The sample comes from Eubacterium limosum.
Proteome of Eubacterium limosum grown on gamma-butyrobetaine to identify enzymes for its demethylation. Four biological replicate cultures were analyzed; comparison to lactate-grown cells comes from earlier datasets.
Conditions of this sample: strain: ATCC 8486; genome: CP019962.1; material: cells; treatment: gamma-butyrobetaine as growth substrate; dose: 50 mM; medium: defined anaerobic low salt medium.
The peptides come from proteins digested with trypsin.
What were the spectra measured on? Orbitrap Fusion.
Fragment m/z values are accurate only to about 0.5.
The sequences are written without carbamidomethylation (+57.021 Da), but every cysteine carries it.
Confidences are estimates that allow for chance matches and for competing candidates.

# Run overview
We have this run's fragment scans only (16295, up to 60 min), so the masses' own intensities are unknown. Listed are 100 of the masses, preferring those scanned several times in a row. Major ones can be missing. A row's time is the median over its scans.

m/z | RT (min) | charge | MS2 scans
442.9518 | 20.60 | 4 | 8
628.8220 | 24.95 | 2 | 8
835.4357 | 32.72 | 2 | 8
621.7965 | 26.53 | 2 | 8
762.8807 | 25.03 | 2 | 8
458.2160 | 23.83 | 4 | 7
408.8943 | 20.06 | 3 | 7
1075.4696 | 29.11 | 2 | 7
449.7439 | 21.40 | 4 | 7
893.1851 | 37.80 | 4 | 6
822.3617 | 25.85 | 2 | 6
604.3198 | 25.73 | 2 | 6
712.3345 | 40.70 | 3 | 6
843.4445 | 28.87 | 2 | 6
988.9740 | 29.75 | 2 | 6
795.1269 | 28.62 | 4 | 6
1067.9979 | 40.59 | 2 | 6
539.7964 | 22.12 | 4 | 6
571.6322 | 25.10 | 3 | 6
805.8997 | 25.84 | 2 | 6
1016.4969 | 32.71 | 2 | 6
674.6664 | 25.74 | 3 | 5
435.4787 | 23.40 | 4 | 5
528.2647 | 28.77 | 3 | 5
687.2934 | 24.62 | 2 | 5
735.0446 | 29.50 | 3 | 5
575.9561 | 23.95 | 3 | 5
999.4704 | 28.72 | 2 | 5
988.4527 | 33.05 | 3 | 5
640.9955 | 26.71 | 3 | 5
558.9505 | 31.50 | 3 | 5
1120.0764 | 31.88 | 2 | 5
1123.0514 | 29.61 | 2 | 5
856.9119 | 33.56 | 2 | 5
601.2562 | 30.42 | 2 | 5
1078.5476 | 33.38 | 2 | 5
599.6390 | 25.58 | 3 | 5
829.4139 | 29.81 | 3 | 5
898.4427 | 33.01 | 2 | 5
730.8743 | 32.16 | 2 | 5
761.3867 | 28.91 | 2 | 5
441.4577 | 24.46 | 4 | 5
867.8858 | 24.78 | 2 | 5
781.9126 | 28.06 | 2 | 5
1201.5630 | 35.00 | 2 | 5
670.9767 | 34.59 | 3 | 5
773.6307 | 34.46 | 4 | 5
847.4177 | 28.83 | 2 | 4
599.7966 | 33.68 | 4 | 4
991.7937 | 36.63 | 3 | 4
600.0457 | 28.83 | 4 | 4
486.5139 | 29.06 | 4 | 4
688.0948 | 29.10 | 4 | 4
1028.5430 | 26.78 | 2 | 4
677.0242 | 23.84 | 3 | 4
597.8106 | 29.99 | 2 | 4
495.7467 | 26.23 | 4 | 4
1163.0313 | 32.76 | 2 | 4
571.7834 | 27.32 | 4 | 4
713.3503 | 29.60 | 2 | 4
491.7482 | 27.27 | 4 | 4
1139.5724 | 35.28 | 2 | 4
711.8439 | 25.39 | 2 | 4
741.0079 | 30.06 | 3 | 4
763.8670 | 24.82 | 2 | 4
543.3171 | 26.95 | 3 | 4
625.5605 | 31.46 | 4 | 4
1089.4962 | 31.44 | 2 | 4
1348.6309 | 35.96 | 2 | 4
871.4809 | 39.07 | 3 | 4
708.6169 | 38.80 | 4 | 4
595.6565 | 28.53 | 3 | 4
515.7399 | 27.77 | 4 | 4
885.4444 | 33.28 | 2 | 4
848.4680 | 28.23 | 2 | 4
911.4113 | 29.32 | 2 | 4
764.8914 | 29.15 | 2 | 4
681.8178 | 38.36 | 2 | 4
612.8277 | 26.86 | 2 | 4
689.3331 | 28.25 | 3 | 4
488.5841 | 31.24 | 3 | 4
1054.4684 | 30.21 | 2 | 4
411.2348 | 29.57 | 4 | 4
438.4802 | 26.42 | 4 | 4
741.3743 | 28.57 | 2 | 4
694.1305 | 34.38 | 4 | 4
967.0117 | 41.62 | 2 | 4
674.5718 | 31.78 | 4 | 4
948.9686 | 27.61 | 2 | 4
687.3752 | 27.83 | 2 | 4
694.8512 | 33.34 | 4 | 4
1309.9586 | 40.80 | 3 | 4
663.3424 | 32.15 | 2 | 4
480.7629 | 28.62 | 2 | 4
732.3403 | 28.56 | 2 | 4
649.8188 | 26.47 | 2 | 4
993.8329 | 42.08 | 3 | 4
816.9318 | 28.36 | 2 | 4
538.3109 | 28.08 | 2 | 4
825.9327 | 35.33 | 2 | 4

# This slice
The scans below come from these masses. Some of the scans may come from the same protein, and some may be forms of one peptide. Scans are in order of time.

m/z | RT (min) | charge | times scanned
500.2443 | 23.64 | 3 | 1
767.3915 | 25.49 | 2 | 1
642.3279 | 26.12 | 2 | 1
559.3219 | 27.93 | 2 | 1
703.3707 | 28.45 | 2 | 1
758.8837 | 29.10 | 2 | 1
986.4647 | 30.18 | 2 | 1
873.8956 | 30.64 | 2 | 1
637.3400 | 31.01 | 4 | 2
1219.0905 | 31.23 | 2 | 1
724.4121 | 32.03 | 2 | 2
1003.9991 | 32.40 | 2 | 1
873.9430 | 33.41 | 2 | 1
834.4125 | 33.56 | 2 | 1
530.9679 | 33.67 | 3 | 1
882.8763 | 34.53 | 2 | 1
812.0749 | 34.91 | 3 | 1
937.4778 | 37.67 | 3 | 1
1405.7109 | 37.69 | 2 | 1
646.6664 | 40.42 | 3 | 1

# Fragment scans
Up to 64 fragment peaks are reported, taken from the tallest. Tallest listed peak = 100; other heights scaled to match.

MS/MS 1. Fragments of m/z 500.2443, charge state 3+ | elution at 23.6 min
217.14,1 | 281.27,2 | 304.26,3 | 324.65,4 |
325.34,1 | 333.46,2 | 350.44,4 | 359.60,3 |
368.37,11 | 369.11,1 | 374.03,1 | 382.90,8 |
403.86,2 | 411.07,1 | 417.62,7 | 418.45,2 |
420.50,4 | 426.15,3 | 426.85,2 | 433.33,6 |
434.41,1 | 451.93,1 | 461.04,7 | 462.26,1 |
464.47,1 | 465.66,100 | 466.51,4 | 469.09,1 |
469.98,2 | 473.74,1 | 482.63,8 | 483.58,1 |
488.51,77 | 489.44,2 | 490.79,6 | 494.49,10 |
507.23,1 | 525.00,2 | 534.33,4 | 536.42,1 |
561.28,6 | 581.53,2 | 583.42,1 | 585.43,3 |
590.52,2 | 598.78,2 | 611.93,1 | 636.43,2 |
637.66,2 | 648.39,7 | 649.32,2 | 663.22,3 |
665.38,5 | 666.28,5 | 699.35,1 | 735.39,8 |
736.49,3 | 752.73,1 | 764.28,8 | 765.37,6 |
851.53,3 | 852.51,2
Matched peaks: y6++ 368.37; prec-H2O+++ 494.49; b6++ 382.90; y6 735.39; y8++ 482.63; y3 433.33; y4 561.28; b5 665.38; b7 851.53; y2 304.26; y6 M+1 736.49; b7 M+1 852.51; b8++ 469.98; y3 M+1 434.41
Proposed peptide: KPYFEVSSQEER
Certainty: 0.99
Protein: LemA family protein (B2M23_00395, A0AAC9QQY3)

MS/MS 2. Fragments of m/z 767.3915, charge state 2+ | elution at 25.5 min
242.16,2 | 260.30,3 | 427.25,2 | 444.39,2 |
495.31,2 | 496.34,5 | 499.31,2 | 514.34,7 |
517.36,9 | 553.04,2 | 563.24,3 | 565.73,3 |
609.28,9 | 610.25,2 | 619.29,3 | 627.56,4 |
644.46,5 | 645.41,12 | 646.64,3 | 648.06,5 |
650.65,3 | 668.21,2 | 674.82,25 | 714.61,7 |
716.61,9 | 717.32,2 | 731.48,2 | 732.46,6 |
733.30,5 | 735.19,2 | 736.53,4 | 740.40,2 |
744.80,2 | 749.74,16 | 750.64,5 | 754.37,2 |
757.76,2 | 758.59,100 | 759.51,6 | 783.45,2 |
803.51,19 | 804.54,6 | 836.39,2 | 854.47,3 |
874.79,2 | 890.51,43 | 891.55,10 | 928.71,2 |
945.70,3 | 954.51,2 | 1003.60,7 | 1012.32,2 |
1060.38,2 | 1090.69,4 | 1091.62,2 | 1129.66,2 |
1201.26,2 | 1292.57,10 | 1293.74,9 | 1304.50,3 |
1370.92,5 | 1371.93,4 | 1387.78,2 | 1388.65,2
Matched peaks: prec-H2O++ 758.59; y8 890.51; y7 803.51; y5 645.41; y12 1292.57; y8 M+1 891.55; y6 716.61; y12 M+1 1293.74; y4 517.36; y9 1003.60; b5-NH3 514.34; y7 M+1 804.54; b6 644.46; y10 1090.69; y2 260.30; b11-NH3 1129.66; y10 M+1 1091.62; b4-NH3 427.25; b4 444.39; b7 731.48
Proposed peptide: QISDSLSSAQEQIK
Certainty: 0.99
Protein: Bacteriophage T5 Orf172 DNA-binding domain-containing protein (B2M23_11170, A0AAC9QV25)

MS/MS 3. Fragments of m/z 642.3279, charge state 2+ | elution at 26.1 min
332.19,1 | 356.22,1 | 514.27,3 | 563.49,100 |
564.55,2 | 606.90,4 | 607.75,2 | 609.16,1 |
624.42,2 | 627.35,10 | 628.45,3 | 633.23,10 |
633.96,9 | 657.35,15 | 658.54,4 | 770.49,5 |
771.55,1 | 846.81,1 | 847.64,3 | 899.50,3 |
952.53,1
Matched peaks: y10++ 563.49; y6 657.35; b6 627.35; prec-H2O++ 633.23; y7 770.49; y11++ 606.90; y6 M+1 658.54; b6 M+1 628.45; y8 899.50; b5 514.27; y7 M+1 771.55; b9 952.53
Proposed peptide: ASPEELPDLNAK
Certainty: 0.99
Protein: Bacteriophage T5 Orf172 DNA-binding domain-containing protein (B2M23_11170, A0AAC9QV25)

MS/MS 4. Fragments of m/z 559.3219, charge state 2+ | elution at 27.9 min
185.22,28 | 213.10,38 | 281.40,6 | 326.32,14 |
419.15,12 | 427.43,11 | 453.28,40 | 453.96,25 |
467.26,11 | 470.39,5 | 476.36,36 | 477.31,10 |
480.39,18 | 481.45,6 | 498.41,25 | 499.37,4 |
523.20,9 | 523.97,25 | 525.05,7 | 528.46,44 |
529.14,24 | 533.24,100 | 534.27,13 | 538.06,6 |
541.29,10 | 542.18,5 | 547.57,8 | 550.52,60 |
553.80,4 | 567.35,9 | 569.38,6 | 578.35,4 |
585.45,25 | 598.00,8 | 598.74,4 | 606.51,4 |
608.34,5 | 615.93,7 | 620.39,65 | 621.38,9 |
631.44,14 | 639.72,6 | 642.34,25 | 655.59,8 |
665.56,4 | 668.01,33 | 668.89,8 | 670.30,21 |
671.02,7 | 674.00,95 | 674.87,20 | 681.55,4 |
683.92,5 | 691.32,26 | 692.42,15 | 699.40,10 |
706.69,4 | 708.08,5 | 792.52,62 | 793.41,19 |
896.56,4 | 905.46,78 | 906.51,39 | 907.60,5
Matched peaks: y5 533.24; y9 905.46; y6 620.39; y8 792.52; prec-H2O++ 550.52; y9++ 453.28; y9 M+1 906.51; b2 213.10; y4 476.36; a2 185.22; y7 691.32; b7 642.34; b6 585.45; b5 498.41; y8 M+1 793.41; b5-H2O 480.39; y7 M+1 692.42; b3 326.32; y5 M+1 534.27; y3 419.15; b4 427.43; b8 699.40; y4 M+1 477.31; y6 M+1 621.38; b6-H2O 567.35; b5-H2O M+1 481.45; a5 470.39; b5 M+1 499.37; b8-H2O 681.55
Proposed peptide: VIITASGGPFR
Certainty: 0.99
Protein: 1-deoxy-D-xylulose 5-phosphate reductoisomerase (dxr, A0AAC9W466)

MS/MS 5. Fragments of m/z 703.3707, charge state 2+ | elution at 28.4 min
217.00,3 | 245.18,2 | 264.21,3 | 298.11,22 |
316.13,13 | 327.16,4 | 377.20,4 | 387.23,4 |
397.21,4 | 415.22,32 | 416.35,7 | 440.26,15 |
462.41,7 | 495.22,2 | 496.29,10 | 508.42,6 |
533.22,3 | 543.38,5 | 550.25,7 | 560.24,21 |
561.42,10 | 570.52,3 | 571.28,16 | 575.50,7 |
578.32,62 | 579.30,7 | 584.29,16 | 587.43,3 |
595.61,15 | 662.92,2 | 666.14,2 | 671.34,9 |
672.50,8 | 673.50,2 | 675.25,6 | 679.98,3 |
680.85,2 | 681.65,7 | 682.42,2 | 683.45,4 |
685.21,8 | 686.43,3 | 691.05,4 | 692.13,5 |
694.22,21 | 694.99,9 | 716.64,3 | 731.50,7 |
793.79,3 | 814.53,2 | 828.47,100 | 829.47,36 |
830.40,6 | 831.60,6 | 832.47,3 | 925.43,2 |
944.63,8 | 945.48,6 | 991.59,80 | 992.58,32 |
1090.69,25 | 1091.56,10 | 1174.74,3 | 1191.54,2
Matched peaks: y8 828.47; y9 991.59; b5 578.32; y8 M+1 829.47; b4 415.22; y9 M+1 992.58; y10 1090.69; b3-H2O 298.11; b5-H2O 560.24; prec-H2O++ 694.22; y11++ 595.61; b3 316.13; y10 M+1 1091.56; b5-H2O M+1 561.42; y9++ 496.29; b9 944.63; b5 M+1 579.30; b4 M+1 416.35; y4 462.41; y7 731.50; a5 550.25; b6 675.25; b8 831.60; a4 387.23; b4-H2O 397.21; b8 M+1 832.47; b11 1174.74; b2 217.00
Proposed peptide: DTVVYPGVITEGR
Certainty: 0.99
Protein: Bifunctional protein GlmU (glmU, A0AAC9QTF8)

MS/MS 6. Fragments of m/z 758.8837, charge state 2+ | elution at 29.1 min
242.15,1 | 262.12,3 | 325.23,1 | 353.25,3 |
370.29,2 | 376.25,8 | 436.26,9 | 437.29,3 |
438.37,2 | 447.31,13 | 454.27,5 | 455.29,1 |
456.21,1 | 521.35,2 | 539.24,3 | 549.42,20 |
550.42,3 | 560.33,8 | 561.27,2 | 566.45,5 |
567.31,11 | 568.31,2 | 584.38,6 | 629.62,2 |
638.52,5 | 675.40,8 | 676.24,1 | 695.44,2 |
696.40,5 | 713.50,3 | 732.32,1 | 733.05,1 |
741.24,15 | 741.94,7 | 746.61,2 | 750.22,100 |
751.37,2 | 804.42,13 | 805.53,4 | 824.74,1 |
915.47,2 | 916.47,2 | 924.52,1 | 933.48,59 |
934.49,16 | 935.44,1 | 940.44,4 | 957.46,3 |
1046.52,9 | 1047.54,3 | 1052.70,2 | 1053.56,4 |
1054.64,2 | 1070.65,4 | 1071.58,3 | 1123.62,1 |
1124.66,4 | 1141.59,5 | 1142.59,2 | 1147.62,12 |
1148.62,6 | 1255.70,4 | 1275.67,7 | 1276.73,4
Matched peaks: prec-H2O++ 750.22; y8 933.48; y8 M+1 934.49; y4 447.31; y7 804.42; y10 1147.62; b5-NH3 567.31; y9 1046.52; y6 675.40; y5 560.33; y3 376.25; y11 1275.67; b5 584.38; y10 M+1 1148.62; y11++ 638.52; b5-H2O 566.45; b10 1141.59; b4-NH3 454.27; b6-NH3 696.40; b9-NH3 1053.56; b8-NH3 940.44; y7 M+1 805.53; y11 M+1 1276.73; b10-NH3 1124.66; b11 1255.70; b9 1070.65; y2 262.12; b3-NH3 353.25; b8 957.46; y9 M+1 1047.54; b6 713.50; b9 M+1 1071.58; b9-NH3 M+1 1054.64; y8-H2O 915.47; b3 370.29; b5-NH3 M+1 568.31; b9-H2O 1052.70; b6-H2O 695.44; b10 M+1 1142.59; y5 M+1 561.27; b2 242.15; b4-NH3 M+1 455.29; y6 M+1 676.24; b10-H2O 1123.62
Proposed peptide: QLQTIEEDIANSR
Certainty: 0.99
Protein: LemA family protein (B2M23_00395, A0AAC9QQY3)

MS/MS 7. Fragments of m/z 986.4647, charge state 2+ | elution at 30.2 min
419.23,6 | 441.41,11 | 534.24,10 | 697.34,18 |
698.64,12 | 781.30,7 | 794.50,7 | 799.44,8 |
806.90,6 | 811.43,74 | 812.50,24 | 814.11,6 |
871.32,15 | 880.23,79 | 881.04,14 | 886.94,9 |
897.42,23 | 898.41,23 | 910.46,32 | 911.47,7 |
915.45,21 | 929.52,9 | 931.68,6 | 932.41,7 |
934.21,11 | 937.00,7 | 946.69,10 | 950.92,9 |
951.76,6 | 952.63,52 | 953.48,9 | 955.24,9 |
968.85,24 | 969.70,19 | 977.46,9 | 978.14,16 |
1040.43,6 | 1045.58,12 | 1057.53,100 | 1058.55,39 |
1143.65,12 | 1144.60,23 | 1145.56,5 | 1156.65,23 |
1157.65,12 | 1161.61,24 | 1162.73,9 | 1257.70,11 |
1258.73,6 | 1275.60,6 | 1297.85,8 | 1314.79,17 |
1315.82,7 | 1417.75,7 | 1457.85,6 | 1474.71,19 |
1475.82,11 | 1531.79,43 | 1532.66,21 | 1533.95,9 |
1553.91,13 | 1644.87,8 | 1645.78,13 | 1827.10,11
Matched peaks: y9 1057.53; y16++ 880.23; y7 811.43; y14 1531.79; y9 M+1 1058.55; y8 910.46; b11 1161.61; y7 M+1 812.50; b9-NH3 898.41; b9-H2O 897.42; b11-NH3 1144.60; y10 1156.65; y14 M+1 1532.66; b9 915.45; y13 1474.71; y6 or b7-H2O 697.34; y12 1314.79; b11-H2O 1143.65; b10-NH3 1045.58; y10 M+1 1157.65; b4 441.41; y11 1257.70; y13 M+1 1475.82; y5 534.24; prec-H2O++ 977.46; y17++ 929.52; b11 M+1 1162.73; b8-NH3 799.44; y15 1644.87; y12 M+1 1315.82; y8 M+1 911.47; y7-NH3 794.50; y15-H2O++ 814.11; y9-NH3 1040.43; b12 1275.60; y4 419.23; b11-NH3 M+1 1145.56
Proposed peptide: NVNLGCGTVFVNYDGTNK
Certainty: 0.99
Protein: Bifunctional protein GlmU (glmU, A0AAC9QTF8)

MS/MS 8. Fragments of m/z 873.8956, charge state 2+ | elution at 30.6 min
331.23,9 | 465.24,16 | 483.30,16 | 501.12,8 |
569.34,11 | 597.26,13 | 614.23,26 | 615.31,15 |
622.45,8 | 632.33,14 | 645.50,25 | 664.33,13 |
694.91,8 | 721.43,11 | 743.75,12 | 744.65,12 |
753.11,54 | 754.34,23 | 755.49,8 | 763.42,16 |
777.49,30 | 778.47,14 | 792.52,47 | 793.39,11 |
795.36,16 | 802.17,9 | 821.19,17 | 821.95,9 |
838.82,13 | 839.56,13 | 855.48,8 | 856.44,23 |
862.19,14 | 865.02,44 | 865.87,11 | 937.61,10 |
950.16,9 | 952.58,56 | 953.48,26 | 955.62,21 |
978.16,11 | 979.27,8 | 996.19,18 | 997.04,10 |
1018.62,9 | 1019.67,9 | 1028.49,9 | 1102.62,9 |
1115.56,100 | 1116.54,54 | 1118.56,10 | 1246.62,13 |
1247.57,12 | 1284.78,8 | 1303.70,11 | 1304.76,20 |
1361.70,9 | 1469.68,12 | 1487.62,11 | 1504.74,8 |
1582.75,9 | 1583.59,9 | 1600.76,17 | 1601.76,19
Matched peaks: y9 1115.56; y8 952.58; y13++ 753.11; y9 M+1 1116.54; y7 792.52; prec-H2O++ 865.02; b7-H2O 777.49; y8 M+1 953.48; y6 645.50; b14 M+1 1601.76; b14 1600.76; b5-H2O 483.30; b7 795.36; b7-H2O M+1 778.47; b6 632.33; y10 1246.62; y10 M+1 1247.57; b13-H2O 1469.68; b13 1487.62; y7 M+1 793.39; y11 1303.70; b9 1102.62; y3 331.23; b14-H2O 1582.75; y13 1504.74
Proposed peptide: EINSGMYCFDAQALK
Certainty: 0.99
Protein: Bifunctional protein GlmU (glmU, A0AAC9QTF8)

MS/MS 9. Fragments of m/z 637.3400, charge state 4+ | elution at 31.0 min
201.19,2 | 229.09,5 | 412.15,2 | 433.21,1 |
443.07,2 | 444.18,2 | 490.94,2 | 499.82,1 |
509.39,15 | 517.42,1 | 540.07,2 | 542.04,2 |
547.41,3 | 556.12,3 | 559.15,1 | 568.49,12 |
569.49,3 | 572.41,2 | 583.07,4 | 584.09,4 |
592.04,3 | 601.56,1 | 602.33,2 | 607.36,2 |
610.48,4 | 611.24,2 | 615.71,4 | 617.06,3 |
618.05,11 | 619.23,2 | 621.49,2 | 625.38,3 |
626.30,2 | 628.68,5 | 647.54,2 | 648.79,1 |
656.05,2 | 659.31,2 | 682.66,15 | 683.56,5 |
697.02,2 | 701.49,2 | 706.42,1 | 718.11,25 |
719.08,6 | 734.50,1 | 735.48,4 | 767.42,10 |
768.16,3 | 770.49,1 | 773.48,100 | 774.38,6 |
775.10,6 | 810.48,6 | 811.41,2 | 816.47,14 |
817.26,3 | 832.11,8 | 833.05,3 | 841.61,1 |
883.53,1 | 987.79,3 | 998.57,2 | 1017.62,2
Matched peaks: y21+++ 773.48; y13++ 718.11; y12++ 682.66; y22+++ 816.47; y10++ 568.49; y11++ 618.05; y21-H2O+++ or y21-NH3+++ 767.42; y15++ 832.11; b2 229.09; b11++ 592.04; y18++ 987.79; b5 572.41
Proposed peptide: VENTKPTLDLAEVGTLTFEKPDK via the M+1 peak
Certainty: 0.99
Protein: 1-deoxy-D-xylulose 5-phosphate reductoisomerase (dxr, A0AAC9W466)

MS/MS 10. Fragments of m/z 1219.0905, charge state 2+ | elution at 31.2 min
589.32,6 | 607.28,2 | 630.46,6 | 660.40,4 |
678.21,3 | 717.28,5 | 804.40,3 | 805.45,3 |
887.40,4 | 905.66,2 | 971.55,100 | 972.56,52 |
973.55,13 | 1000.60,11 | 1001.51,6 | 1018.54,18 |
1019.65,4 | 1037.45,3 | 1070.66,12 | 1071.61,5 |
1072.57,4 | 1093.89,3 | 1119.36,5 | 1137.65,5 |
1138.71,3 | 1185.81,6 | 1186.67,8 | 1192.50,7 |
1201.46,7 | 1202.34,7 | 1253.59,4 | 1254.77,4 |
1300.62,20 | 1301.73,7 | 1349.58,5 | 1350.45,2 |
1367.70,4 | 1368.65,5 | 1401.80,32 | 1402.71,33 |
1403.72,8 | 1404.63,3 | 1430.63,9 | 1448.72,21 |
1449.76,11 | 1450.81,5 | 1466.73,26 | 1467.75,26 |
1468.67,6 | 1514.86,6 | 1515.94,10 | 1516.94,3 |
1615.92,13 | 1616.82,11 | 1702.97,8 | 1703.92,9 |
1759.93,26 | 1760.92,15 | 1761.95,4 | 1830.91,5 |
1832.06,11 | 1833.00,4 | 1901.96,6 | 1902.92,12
Matched peaks: y9 971.55; y9 M+1 972.56; y13 M+1 1402.71; y13 1401.80; b15 1466.73; b15 M+1 1467.75; y17 1759.93; b15-H2O 1448.72; y12 1300.62; b11-H2O 1018.54; y17 M+1 1760.92; y15 1615.92; y10 1070.66; y15 M+1 1616.82; b15-H2O M+1 1449.76; y16 M+1 1703.92; y16 1702.97; y12 M+1 1301.73; y11 1185.81; y14 1514.86; y6 630.46; y19 1901.96; b6-H2O 589.32; b8-H2O 717.28; y10 M+1 1071.61; y18 1830.91; b12 1137.65; b14-H2O 1349.58; b11-H2O M+1 1019.65; b7-H2O 660.40; b14 1367.70; b9-H2O 804.40; b12 M+1 1138.71; b6 607.28; b14-H2O M+1 1350.45
Proposed peptide: EGSYVAAGSTITDDVPEDTLAVAR
Certainty: 0.99
Protein: Bifunctional protein GlmU (glmU, A0AAC9QTF8)

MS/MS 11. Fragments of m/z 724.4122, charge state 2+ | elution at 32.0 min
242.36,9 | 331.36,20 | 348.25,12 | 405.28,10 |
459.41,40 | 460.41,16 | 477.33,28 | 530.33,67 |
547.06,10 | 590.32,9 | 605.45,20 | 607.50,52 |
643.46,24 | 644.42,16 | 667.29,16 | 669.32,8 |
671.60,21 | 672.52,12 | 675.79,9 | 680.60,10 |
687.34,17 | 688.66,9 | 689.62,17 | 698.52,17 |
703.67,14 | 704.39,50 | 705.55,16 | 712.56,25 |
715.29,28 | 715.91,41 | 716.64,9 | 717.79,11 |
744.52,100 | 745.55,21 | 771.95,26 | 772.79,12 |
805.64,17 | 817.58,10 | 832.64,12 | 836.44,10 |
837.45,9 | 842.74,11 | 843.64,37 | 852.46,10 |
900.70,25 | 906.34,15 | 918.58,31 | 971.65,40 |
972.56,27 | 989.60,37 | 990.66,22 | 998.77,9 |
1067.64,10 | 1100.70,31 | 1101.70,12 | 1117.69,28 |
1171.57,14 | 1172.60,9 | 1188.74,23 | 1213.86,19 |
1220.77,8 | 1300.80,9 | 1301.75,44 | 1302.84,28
Matched peaks: y7 744.52; y5 530.33; y11++ 607.50; b6 704.39; b12 1301.75; y9 971.65; y4 459.41; b9 989.60; y8 843.64; y10 1100.70; b8 918.58; b12 M+1 1302.84; b10 1117.69; b4 477.33; y6 643.46; b11 1188.74; b9 M+1 990.66; y7 M+1 745.55; y3 331.36; b5 605.45; y11 1213.86; b6-NH3 687.34; y4 M+1 460.41; b6 M+1 705.55; b11-NH3 1171.57; b3 348.25; y10 M+1 1101.70; b11-NH3 M+1 1172.60
Proposed peptide: AYLEQVTLAQALK
Certainty: 0.99
Protein: 1-deoxy-D-xylulose 5-phosphate reductoisomerase (dxr, A0AAC9W466)

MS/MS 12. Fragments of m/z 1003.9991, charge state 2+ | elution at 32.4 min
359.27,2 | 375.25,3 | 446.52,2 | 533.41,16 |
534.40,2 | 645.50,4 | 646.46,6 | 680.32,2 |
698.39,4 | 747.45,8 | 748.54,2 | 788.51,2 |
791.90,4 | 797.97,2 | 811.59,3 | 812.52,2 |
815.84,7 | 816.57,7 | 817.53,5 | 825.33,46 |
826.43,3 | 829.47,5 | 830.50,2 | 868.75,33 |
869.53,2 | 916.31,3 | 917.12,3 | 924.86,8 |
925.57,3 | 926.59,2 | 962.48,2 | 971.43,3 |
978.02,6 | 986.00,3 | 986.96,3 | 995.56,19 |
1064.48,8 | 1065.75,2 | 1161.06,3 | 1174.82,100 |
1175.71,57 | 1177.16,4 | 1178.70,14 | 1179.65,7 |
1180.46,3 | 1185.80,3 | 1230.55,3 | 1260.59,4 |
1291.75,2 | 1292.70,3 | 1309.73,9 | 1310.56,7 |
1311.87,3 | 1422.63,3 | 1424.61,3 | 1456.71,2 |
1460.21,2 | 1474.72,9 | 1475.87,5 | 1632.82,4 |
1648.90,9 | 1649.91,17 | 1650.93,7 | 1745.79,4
Matched peaks: y15++ 825.33; y16++ 868.75; y5 533.41; y11 1178.70; y12 1309.73; b14 1474.72; y15 1648.90; y10 1064.48; y7 747.45; y11 M+1 1179.65; y12 M+1 1310.56; y6 646.46; b14 M+1 1475.87; b8 829.47; b16 1632.82; b12 1260.59; b17 1745.79; b7 698.39; y3 375.25; b8-H2O 811.59; y12-NH3 1292.70; y5 M+1 534.40; y7 M+1 748.54; b4 359.27; y12-H2O 1291.75; b14-H2O 1456.71; b8 M+1 830.50
Proposed peptide: SALSPELMNSTETISALDK
Certainty: 0.99
Protein: Bacteriophage T5 Orf172 DNA-binding domain-containing protein (B2M23_11170, A0AAC9QV25)

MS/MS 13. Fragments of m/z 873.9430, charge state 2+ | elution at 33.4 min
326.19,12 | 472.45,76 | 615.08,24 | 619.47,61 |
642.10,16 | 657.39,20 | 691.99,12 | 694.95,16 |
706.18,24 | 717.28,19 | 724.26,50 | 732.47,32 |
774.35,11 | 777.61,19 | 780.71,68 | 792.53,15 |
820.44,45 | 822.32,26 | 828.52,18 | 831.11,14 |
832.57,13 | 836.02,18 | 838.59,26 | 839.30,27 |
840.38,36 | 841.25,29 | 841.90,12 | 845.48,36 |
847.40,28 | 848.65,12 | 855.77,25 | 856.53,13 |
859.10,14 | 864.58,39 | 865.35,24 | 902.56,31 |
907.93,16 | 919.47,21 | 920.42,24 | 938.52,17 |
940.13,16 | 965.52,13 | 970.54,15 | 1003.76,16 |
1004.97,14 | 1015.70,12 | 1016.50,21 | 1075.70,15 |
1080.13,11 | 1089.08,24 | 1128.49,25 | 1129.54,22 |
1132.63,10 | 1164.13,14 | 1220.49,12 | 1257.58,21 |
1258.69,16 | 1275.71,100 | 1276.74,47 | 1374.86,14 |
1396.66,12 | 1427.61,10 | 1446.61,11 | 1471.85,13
Matched peaks: b11 1275.71; y4 472.45; y5 619.47; b11 M+1 1276.74; prec-H2O++ 864.58; y7 845.48; y6 732.47; y8 902.56; b10 1128.49; b10 M+1 1129.54; b11-H2O 1257.58; y7-NH3 or b7-NH3 828.52; y9 1003.76; y12 1374.86; b13 1471.85; b9 1015.70; y10 1132.63
Proposed peptide: NEEELETGILFPVEK
Certainty: 0.99
Protein: AraC family transcriptional regulator (B2M23_09335, A0AAC9QTS6)

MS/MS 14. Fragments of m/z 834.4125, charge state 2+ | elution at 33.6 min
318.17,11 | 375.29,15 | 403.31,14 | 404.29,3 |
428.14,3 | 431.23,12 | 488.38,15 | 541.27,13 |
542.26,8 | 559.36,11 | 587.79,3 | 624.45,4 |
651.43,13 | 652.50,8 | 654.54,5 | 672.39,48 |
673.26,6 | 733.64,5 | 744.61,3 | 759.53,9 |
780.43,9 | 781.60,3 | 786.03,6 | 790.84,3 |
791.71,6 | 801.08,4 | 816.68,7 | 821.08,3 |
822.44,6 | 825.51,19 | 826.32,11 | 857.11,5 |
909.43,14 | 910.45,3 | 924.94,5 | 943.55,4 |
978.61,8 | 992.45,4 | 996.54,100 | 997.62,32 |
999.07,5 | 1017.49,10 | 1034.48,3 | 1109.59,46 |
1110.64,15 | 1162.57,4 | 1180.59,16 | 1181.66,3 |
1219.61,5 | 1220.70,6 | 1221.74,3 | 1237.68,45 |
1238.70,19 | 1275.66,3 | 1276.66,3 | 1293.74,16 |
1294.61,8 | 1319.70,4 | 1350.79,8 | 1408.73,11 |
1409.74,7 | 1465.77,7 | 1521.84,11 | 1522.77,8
Matched peaks: y8 996.54; b6 672.39; y9 1109.59; y10 1237.68; y8 M+1 997.62; y10 M+1 1238.70; prec-H2O++ 825.51; b11 1293.74; b10 1180.59; y9 M+1 1110.64; y3 375.29; y4 488.38; y7 909.43; a4 403.31; y5 651.43; b5-H2O 541.27; b4 431.23; b12 1408.73; b5 559.36; b13 1521.84; b3 318.17; b9 1017.49; y6 780.43; b7 759.53; y11 1350.79; b13 M+1 1522.77; y8-H2O 978.61; b11 M+1 1294.61; y12 1465.77; b12 M+1 1409.74; y10-NH3 1220.70; b6 M+1 673.26; y12++ 733.64; y10-H2O 1219.61; b10-H2O 1162.57; y7 M+1 910.45; y10-NH3 M+1 1221.74; y6 M+1 781.60; b10 M+1 1181.66; b11-NH3 1276.66; b11-H2O 1275.66
Proposed peptide: AMDIQISEEYLDLK
Certainty: 0.99
Protein: Bacteriophage T5 Orf172 DNA-binding domain-containing protein (B2M23_11170, A0AAC9QV25)

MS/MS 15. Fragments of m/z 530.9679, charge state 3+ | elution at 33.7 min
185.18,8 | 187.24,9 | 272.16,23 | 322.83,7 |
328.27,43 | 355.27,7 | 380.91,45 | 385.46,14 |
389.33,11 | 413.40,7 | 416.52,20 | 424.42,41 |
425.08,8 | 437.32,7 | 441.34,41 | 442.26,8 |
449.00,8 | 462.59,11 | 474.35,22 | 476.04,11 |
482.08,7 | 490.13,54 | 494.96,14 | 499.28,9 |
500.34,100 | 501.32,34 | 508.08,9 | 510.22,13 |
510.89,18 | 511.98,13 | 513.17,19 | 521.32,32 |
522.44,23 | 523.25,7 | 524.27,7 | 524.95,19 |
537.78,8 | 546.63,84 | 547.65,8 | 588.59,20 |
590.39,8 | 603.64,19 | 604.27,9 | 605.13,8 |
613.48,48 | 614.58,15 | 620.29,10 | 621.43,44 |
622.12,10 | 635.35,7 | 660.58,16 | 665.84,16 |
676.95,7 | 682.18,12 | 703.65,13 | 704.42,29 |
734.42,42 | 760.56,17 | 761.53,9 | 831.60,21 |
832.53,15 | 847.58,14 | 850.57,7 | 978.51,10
Matched peaks: y4 500.34; b9++ 546.63; b8++ 490.13; y5 613.48; y6++ or b6++ 380.91; y4 M+1 501.32; y2 272.16; y7 or b7 831.60; y7++ or b7++ 416.52; y6 or b6 760.56; b11++ 660.58; y11++ 665.84; y5 M+1 614.58; y3 385.46; b3 389.33; b8 978.51; b10++ 604.27; y12+++ 482.08
Proposed peptide: FLKEEIAFLDIPR
Certainty: 0.99
Protein: 1-deoxy-D-xylulose 5-phosphate reductoisomerase (dxr, A0AAC9W466)

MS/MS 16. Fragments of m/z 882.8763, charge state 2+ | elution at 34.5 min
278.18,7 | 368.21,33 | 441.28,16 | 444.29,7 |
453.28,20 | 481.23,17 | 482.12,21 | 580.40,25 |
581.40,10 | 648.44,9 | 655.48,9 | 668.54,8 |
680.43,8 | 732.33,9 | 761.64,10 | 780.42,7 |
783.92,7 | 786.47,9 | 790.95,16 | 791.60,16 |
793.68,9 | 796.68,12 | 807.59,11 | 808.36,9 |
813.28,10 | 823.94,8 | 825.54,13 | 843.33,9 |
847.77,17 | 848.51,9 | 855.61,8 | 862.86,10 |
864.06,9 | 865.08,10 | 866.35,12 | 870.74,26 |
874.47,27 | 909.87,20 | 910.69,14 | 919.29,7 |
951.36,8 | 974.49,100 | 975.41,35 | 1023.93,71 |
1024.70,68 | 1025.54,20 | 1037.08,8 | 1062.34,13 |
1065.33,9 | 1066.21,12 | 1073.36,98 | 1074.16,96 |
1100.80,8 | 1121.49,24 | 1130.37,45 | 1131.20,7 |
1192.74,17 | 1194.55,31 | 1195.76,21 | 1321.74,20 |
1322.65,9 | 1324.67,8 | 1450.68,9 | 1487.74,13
Matched peaks: y8 974.49; y8 M+1 975.41; y9 1121.49; y11 1321.74; y10 1192.74; y3 441.28; y14++ 825.54; b13 1487.74; y13++ 761.64; y11 M+1 1322.65; y5 655.48; y6 786.47; y12 1450.68; b12 1324.67; a9 951.36; y2 278.18
Proposed peptide: N[+0.9840]QAEEAFSTMDVYMK
Certainty: 0.80
Alternative assignments: NQ[+0.9840]AEEAFSTMDVYMK, probability 0.20
Same sequence; the site is what is uncertain.
Protein: LemA family protein (B2M23_00395, A0AAC9QQY3)

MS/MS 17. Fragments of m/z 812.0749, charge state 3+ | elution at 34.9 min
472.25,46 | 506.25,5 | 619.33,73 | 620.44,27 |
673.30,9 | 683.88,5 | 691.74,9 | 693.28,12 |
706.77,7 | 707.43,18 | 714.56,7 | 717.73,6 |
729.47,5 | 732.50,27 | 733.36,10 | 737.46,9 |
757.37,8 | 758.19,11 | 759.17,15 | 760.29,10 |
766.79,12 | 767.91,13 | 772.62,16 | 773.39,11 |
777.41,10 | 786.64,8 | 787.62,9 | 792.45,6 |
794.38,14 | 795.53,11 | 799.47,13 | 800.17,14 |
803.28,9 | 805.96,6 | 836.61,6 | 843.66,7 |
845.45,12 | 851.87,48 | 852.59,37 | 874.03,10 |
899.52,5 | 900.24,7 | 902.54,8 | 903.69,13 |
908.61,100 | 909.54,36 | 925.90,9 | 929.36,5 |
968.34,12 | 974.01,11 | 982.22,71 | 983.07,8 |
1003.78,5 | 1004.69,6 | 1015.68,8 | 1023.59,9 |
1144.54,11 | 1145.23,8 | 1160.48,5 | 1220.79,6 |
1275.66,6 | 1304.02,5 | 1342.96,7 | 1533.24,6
Compared with scan 13, this peptide measures about 687.33 Da heavier. The peaks in common include scan 13's y4, y5, y6, y7, y8 and y9.
Matched peaks: b16++ 908.61; y5 619.33; b17++ 982.22; b15++ 851.87; y4 472.25; y5 M+1 620.44; y6 732.50; b12-H2O++ 707.43; b13++ 766.79; y7 845.45; b20++ 1144.54; y15++ 874.03; y6 M+1 733.36; y8 902.54; y9 1003.78; y20++ 1160.48; b16-H2O++ 899.52
Proposed peptide: DVDMVKNEEELETGILFPVEK
Certainty: 0.90
Protein: AraC family transcriptional regulator (B2M23_09335, A0AAC9QTS6)

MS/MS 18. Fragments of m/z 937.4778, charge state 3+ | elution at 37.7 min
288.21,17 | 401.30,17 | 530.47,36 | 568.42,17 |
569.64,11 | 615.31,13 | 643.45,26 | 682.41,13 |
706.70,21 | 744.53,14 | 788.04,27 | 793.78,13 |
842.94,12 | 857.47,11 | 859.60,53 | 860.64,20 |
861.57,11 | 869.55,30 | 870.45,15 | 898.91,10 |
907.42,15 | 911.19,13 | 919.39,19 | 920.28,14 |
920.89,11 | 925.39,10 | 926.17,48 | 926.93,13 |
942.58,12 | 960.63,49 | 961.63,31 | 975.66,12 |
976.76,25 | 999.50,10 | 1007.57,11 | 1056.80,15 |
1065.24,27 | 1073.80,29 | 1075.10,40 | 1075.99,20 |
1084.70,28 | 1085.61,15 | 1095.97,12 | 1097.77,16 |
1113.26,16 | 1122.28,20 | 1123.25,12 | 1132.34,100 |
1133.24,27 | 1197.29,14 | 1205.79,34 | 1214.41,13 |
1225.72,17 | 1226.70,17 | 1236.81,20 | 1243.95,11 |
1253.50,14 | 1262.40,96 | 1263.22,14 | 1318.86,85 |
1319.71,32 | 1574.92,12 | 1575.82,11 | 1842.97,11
Matched peaks: b21-H2O++ 1132.34; b23++ 1262.40; b24++ 1318.86; y7 859.60; y8 960.63; b17++ 926.17; y4 530.47; b22++ 1205.79; y8 M+1 961.63; b16++ 869.55; y9 1073.80; b20++ 1084.70; b15++ 788.04; y18++ 1065.24; y5 643.45; b18++ 976.76; b14++ 706.70; y7 M+1 860.64; y10 1236.81; y19++ 1122.28; y3 401.30; b12 1225.72; b6 568.42; b12 M+1 1226.70; y2 288.21; b11 1097.77; y19-H2O++ 1113.26; y15++ 907.42; y6 744.53; y13++ 793.78; b7 682.41; y21++ 1214.41; y8-H2O 942.58; b15 1574.92; b15 M+1 1575.82; y14++ 857.47
Proposed peptide: AALQAINSDNVQGEYYLTDTIEILR
Certainty: 0.99
Protein: Bifunctional protein GlmU (glmU, A0AAC9QTF8)

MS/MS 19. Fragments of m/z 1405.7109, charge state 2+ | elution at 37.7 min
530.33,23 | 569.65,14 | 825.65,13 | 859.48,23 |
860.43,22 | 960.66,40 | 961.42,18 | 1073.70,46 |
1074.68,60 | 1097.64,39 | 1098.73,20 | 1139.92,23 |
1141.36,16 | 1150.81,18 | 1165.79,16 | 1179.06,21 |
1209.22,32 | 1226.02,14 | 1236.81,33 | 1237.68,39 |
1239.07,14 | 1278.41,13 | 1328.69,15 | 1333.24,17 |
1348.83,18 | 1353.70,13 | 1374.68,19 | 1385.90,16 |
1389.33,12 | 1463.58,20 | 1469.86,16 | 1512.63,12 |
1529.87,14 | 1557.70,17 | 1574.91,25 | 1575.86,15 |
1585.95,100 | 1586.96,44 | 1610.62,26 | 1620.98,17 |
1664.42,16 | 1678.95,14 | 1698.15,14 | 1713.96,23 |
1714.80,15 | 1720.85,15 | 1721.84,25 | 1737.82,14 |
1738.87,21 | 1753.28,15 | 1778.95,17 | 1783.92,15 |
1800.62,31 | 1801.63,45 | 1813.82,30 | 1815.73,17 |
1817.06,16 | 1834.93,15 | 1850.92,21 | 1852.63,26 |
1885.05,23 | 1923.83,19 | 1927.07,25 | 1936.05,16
Same neutral mass as scan 18, at another charge and at about the same time. The peaks in common include scan 18's b11, b15, y4, y7, y8, y9 and y10.
Matched peaks: y13 1585.95; y9 1073.70; y13 M+1 1586.96; y8 960.66; b11 1097.64; y10 1236.81; y16 1927.07; b15 1574.91; y7 859.48; y14 1713.96; y4 530.33; b17 1850.92; b11 M+1 1098.73; b16-NH3 1720.85; y14 M+1 1714.80; b15 M+1 1575.86; b16 1737.82; y22++ 1278.41
Proposed peptide: AALQAINSDNVQGEYYLTDTIEILR
Certainty: 0.90
Protein: Bifunctional protein GlmU (glmU, A0AAC9QTF8)

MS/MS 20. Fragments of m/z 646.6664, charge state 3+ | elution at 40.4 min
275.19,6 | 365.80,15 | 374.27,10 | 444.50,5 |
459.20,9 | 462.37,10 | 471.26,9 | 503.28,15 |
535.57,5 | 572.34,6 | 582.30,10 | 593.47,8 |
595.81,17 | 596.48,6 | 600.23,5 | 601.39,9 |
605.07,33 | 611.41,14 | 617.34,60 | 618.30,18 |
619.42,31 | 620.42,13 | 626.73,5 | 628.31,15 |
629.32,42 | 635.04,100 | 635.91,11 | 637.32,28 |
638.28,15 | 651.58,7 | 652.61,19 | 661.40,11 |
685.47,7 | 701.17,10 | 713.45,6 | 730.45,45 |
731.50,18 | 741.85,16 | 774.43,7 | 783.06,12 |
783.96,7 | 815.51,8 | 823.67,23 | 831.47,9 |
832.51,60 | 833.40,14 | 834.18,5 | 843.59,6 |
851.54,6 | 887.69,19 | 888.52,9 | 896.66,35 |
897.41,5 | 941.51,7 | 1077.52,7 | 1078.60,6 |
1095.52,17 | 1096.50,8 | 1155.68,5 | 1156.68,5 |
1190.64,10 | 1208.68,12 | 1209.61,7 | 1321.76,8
Matched peaks: b14++ 832.51; y5 617.34; y6 730.45; b15++ 896.66; b10++ 605.07; b5 637.32; b14-H2O++ 823.67; b11-H2O++ 652.61; b15-H2O++ 887.69; y6 M+1 731.50; y5 M+1 618.30; b10-H2O++ 595.81; b9 1095.52; b5 M+1 638.28; y6++ 365.80; y4 503.28; b10 1208.68; b13++ 783.06; b11++ 661.40; y12++ 701.17; y3 374.27; y14++ 831.47; b11 1321.76; b9 M+1 1096.50; b10 M+1 1209.61; b9-H2O 1077.52; y11++ 651.58; y2 275.19; y7 843.59; y6-NH3 713.45; b7 851.54; y5-NH3 600.23
Proposed peptide: EFFNVTLDEIINEVQK
Certainty: 0.99
Protein: Bacteriophage T5 Orf172 DNA-binding domain-containing protein (B2M23_11170, A0AAC9QV25)

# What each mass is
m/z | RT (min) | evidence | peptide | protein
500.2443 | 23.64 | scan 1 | KPYFEVSSQEER | LemA family protein (A0AAC9QQY3)
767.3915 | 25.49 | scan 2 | QISDSLSSAQEQIK | Bacteriophage T5 Orf172 DNA-binding domain-containing protein (A0AAC9QV25)
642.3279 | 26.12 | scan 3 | ASPEELPDLNAK | Bacteriophage T5 Orf172 DNA-binding domain-containing protein (A0AAC9QV25)
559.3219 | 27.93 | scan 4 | VIITASGGPFR | dxr
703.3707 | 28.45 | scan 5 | DTVVYPGVITEGR | glmU
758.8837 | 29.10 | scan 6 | QLQTIEEDIANSR | LemA family protein (A0AAC9QQY3)
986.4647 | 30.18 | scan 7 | NVNLGCGTVFVNYDGTNK | glmU
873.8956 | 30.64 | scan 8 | EINSGMYCFDAQALK | glmU
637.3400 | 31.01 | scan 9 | VENTKPTLDLAEVGTLTFEKPDK via the M+1 peak | dxr
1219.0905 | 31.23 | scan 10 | EGSYVAAGSTITDDVPEDTLAVAR | glmU
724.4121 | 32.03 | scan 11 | AYLEQVTLAQALK | dxr
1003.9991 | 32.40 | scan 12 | SALSPELMNSTETISALDK | Bacteriophage T5 Orf172 DNA-binding domain-containing protein (A0AAC9QV25)
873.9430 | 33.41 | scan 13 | NEEELETGILFPVEK | AraC family transcriptional regulator (A0AAC9QTS6)
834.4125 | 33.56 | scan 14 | AMDIQISEEYLDLK | Bacteriophage T5 Orf172 DNA-binding domain-containing protein (A0AAC9QV25)
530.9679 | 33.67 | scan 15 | FLKEEIAFLDIPR | dxr
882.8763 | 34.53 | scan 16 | N[+0.9840]QAEEAFSTMDVYMK (site uncertain) | LemA family protein (A0AAC9QQY3)
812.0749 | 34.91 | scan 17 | DVDMVKNEEELETGILFPVEK | AraC family transcriptional regulator (A0AAC9QTS6)
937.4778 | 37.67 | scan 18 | AALQAINSDNVQGEYYLTDTIEILR | glmU
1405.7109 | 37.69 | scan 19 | AALQAINSDNVQGEYYLTDTIEILR | glmU
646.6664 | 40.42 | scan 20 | EFFNVTLDEIINEVQK | Bacteriophage T5 Orf172 DNA-binding domain-containing protein (A0AAC9QV25)

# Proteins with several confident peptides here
- Scans 1, 6 and 16: 3 peptides of LemA family protein (B2M23_00395, A0AAC9QQY3). These scans cover residues 30-44, 123-135 and 166-177 of its 184 residues.
- Scans 2, 3, 12, 14 and 20: 5 peptides of Bacteriophage T5 Orf172 DNA-binding domain-containing protein (B2M23_11170, A0AAC9QV25). These scans cover residues 10-23, 54-72, 216-229, 295-306 and 411-426 of its 457 residues.
- Scans 4, 9, 11 and 15: 4 peptides of 1-deoxy-D-xylulose 5-phosphate reductoisomerase (dxr, A0AAC9W466). These scans cover residues 171-181, 186-198, 280-302 and 336-348 of its 382 residues.
- Scans 5, 7, 8, 10, 18 and 19: 5 peptides of Bifunctional protein GlmU (glmU, A0AAC9QTF8). These scans cover residues 167-206, 271-283, 374-391 and 416-439 of its 460 residues.
- Scans 13 and 17: 2 peptides of AraC family transcriptional regulator (B2M23_09335, A0AAC9QTS6). These scans cover residues 242-262 of its 264 residues.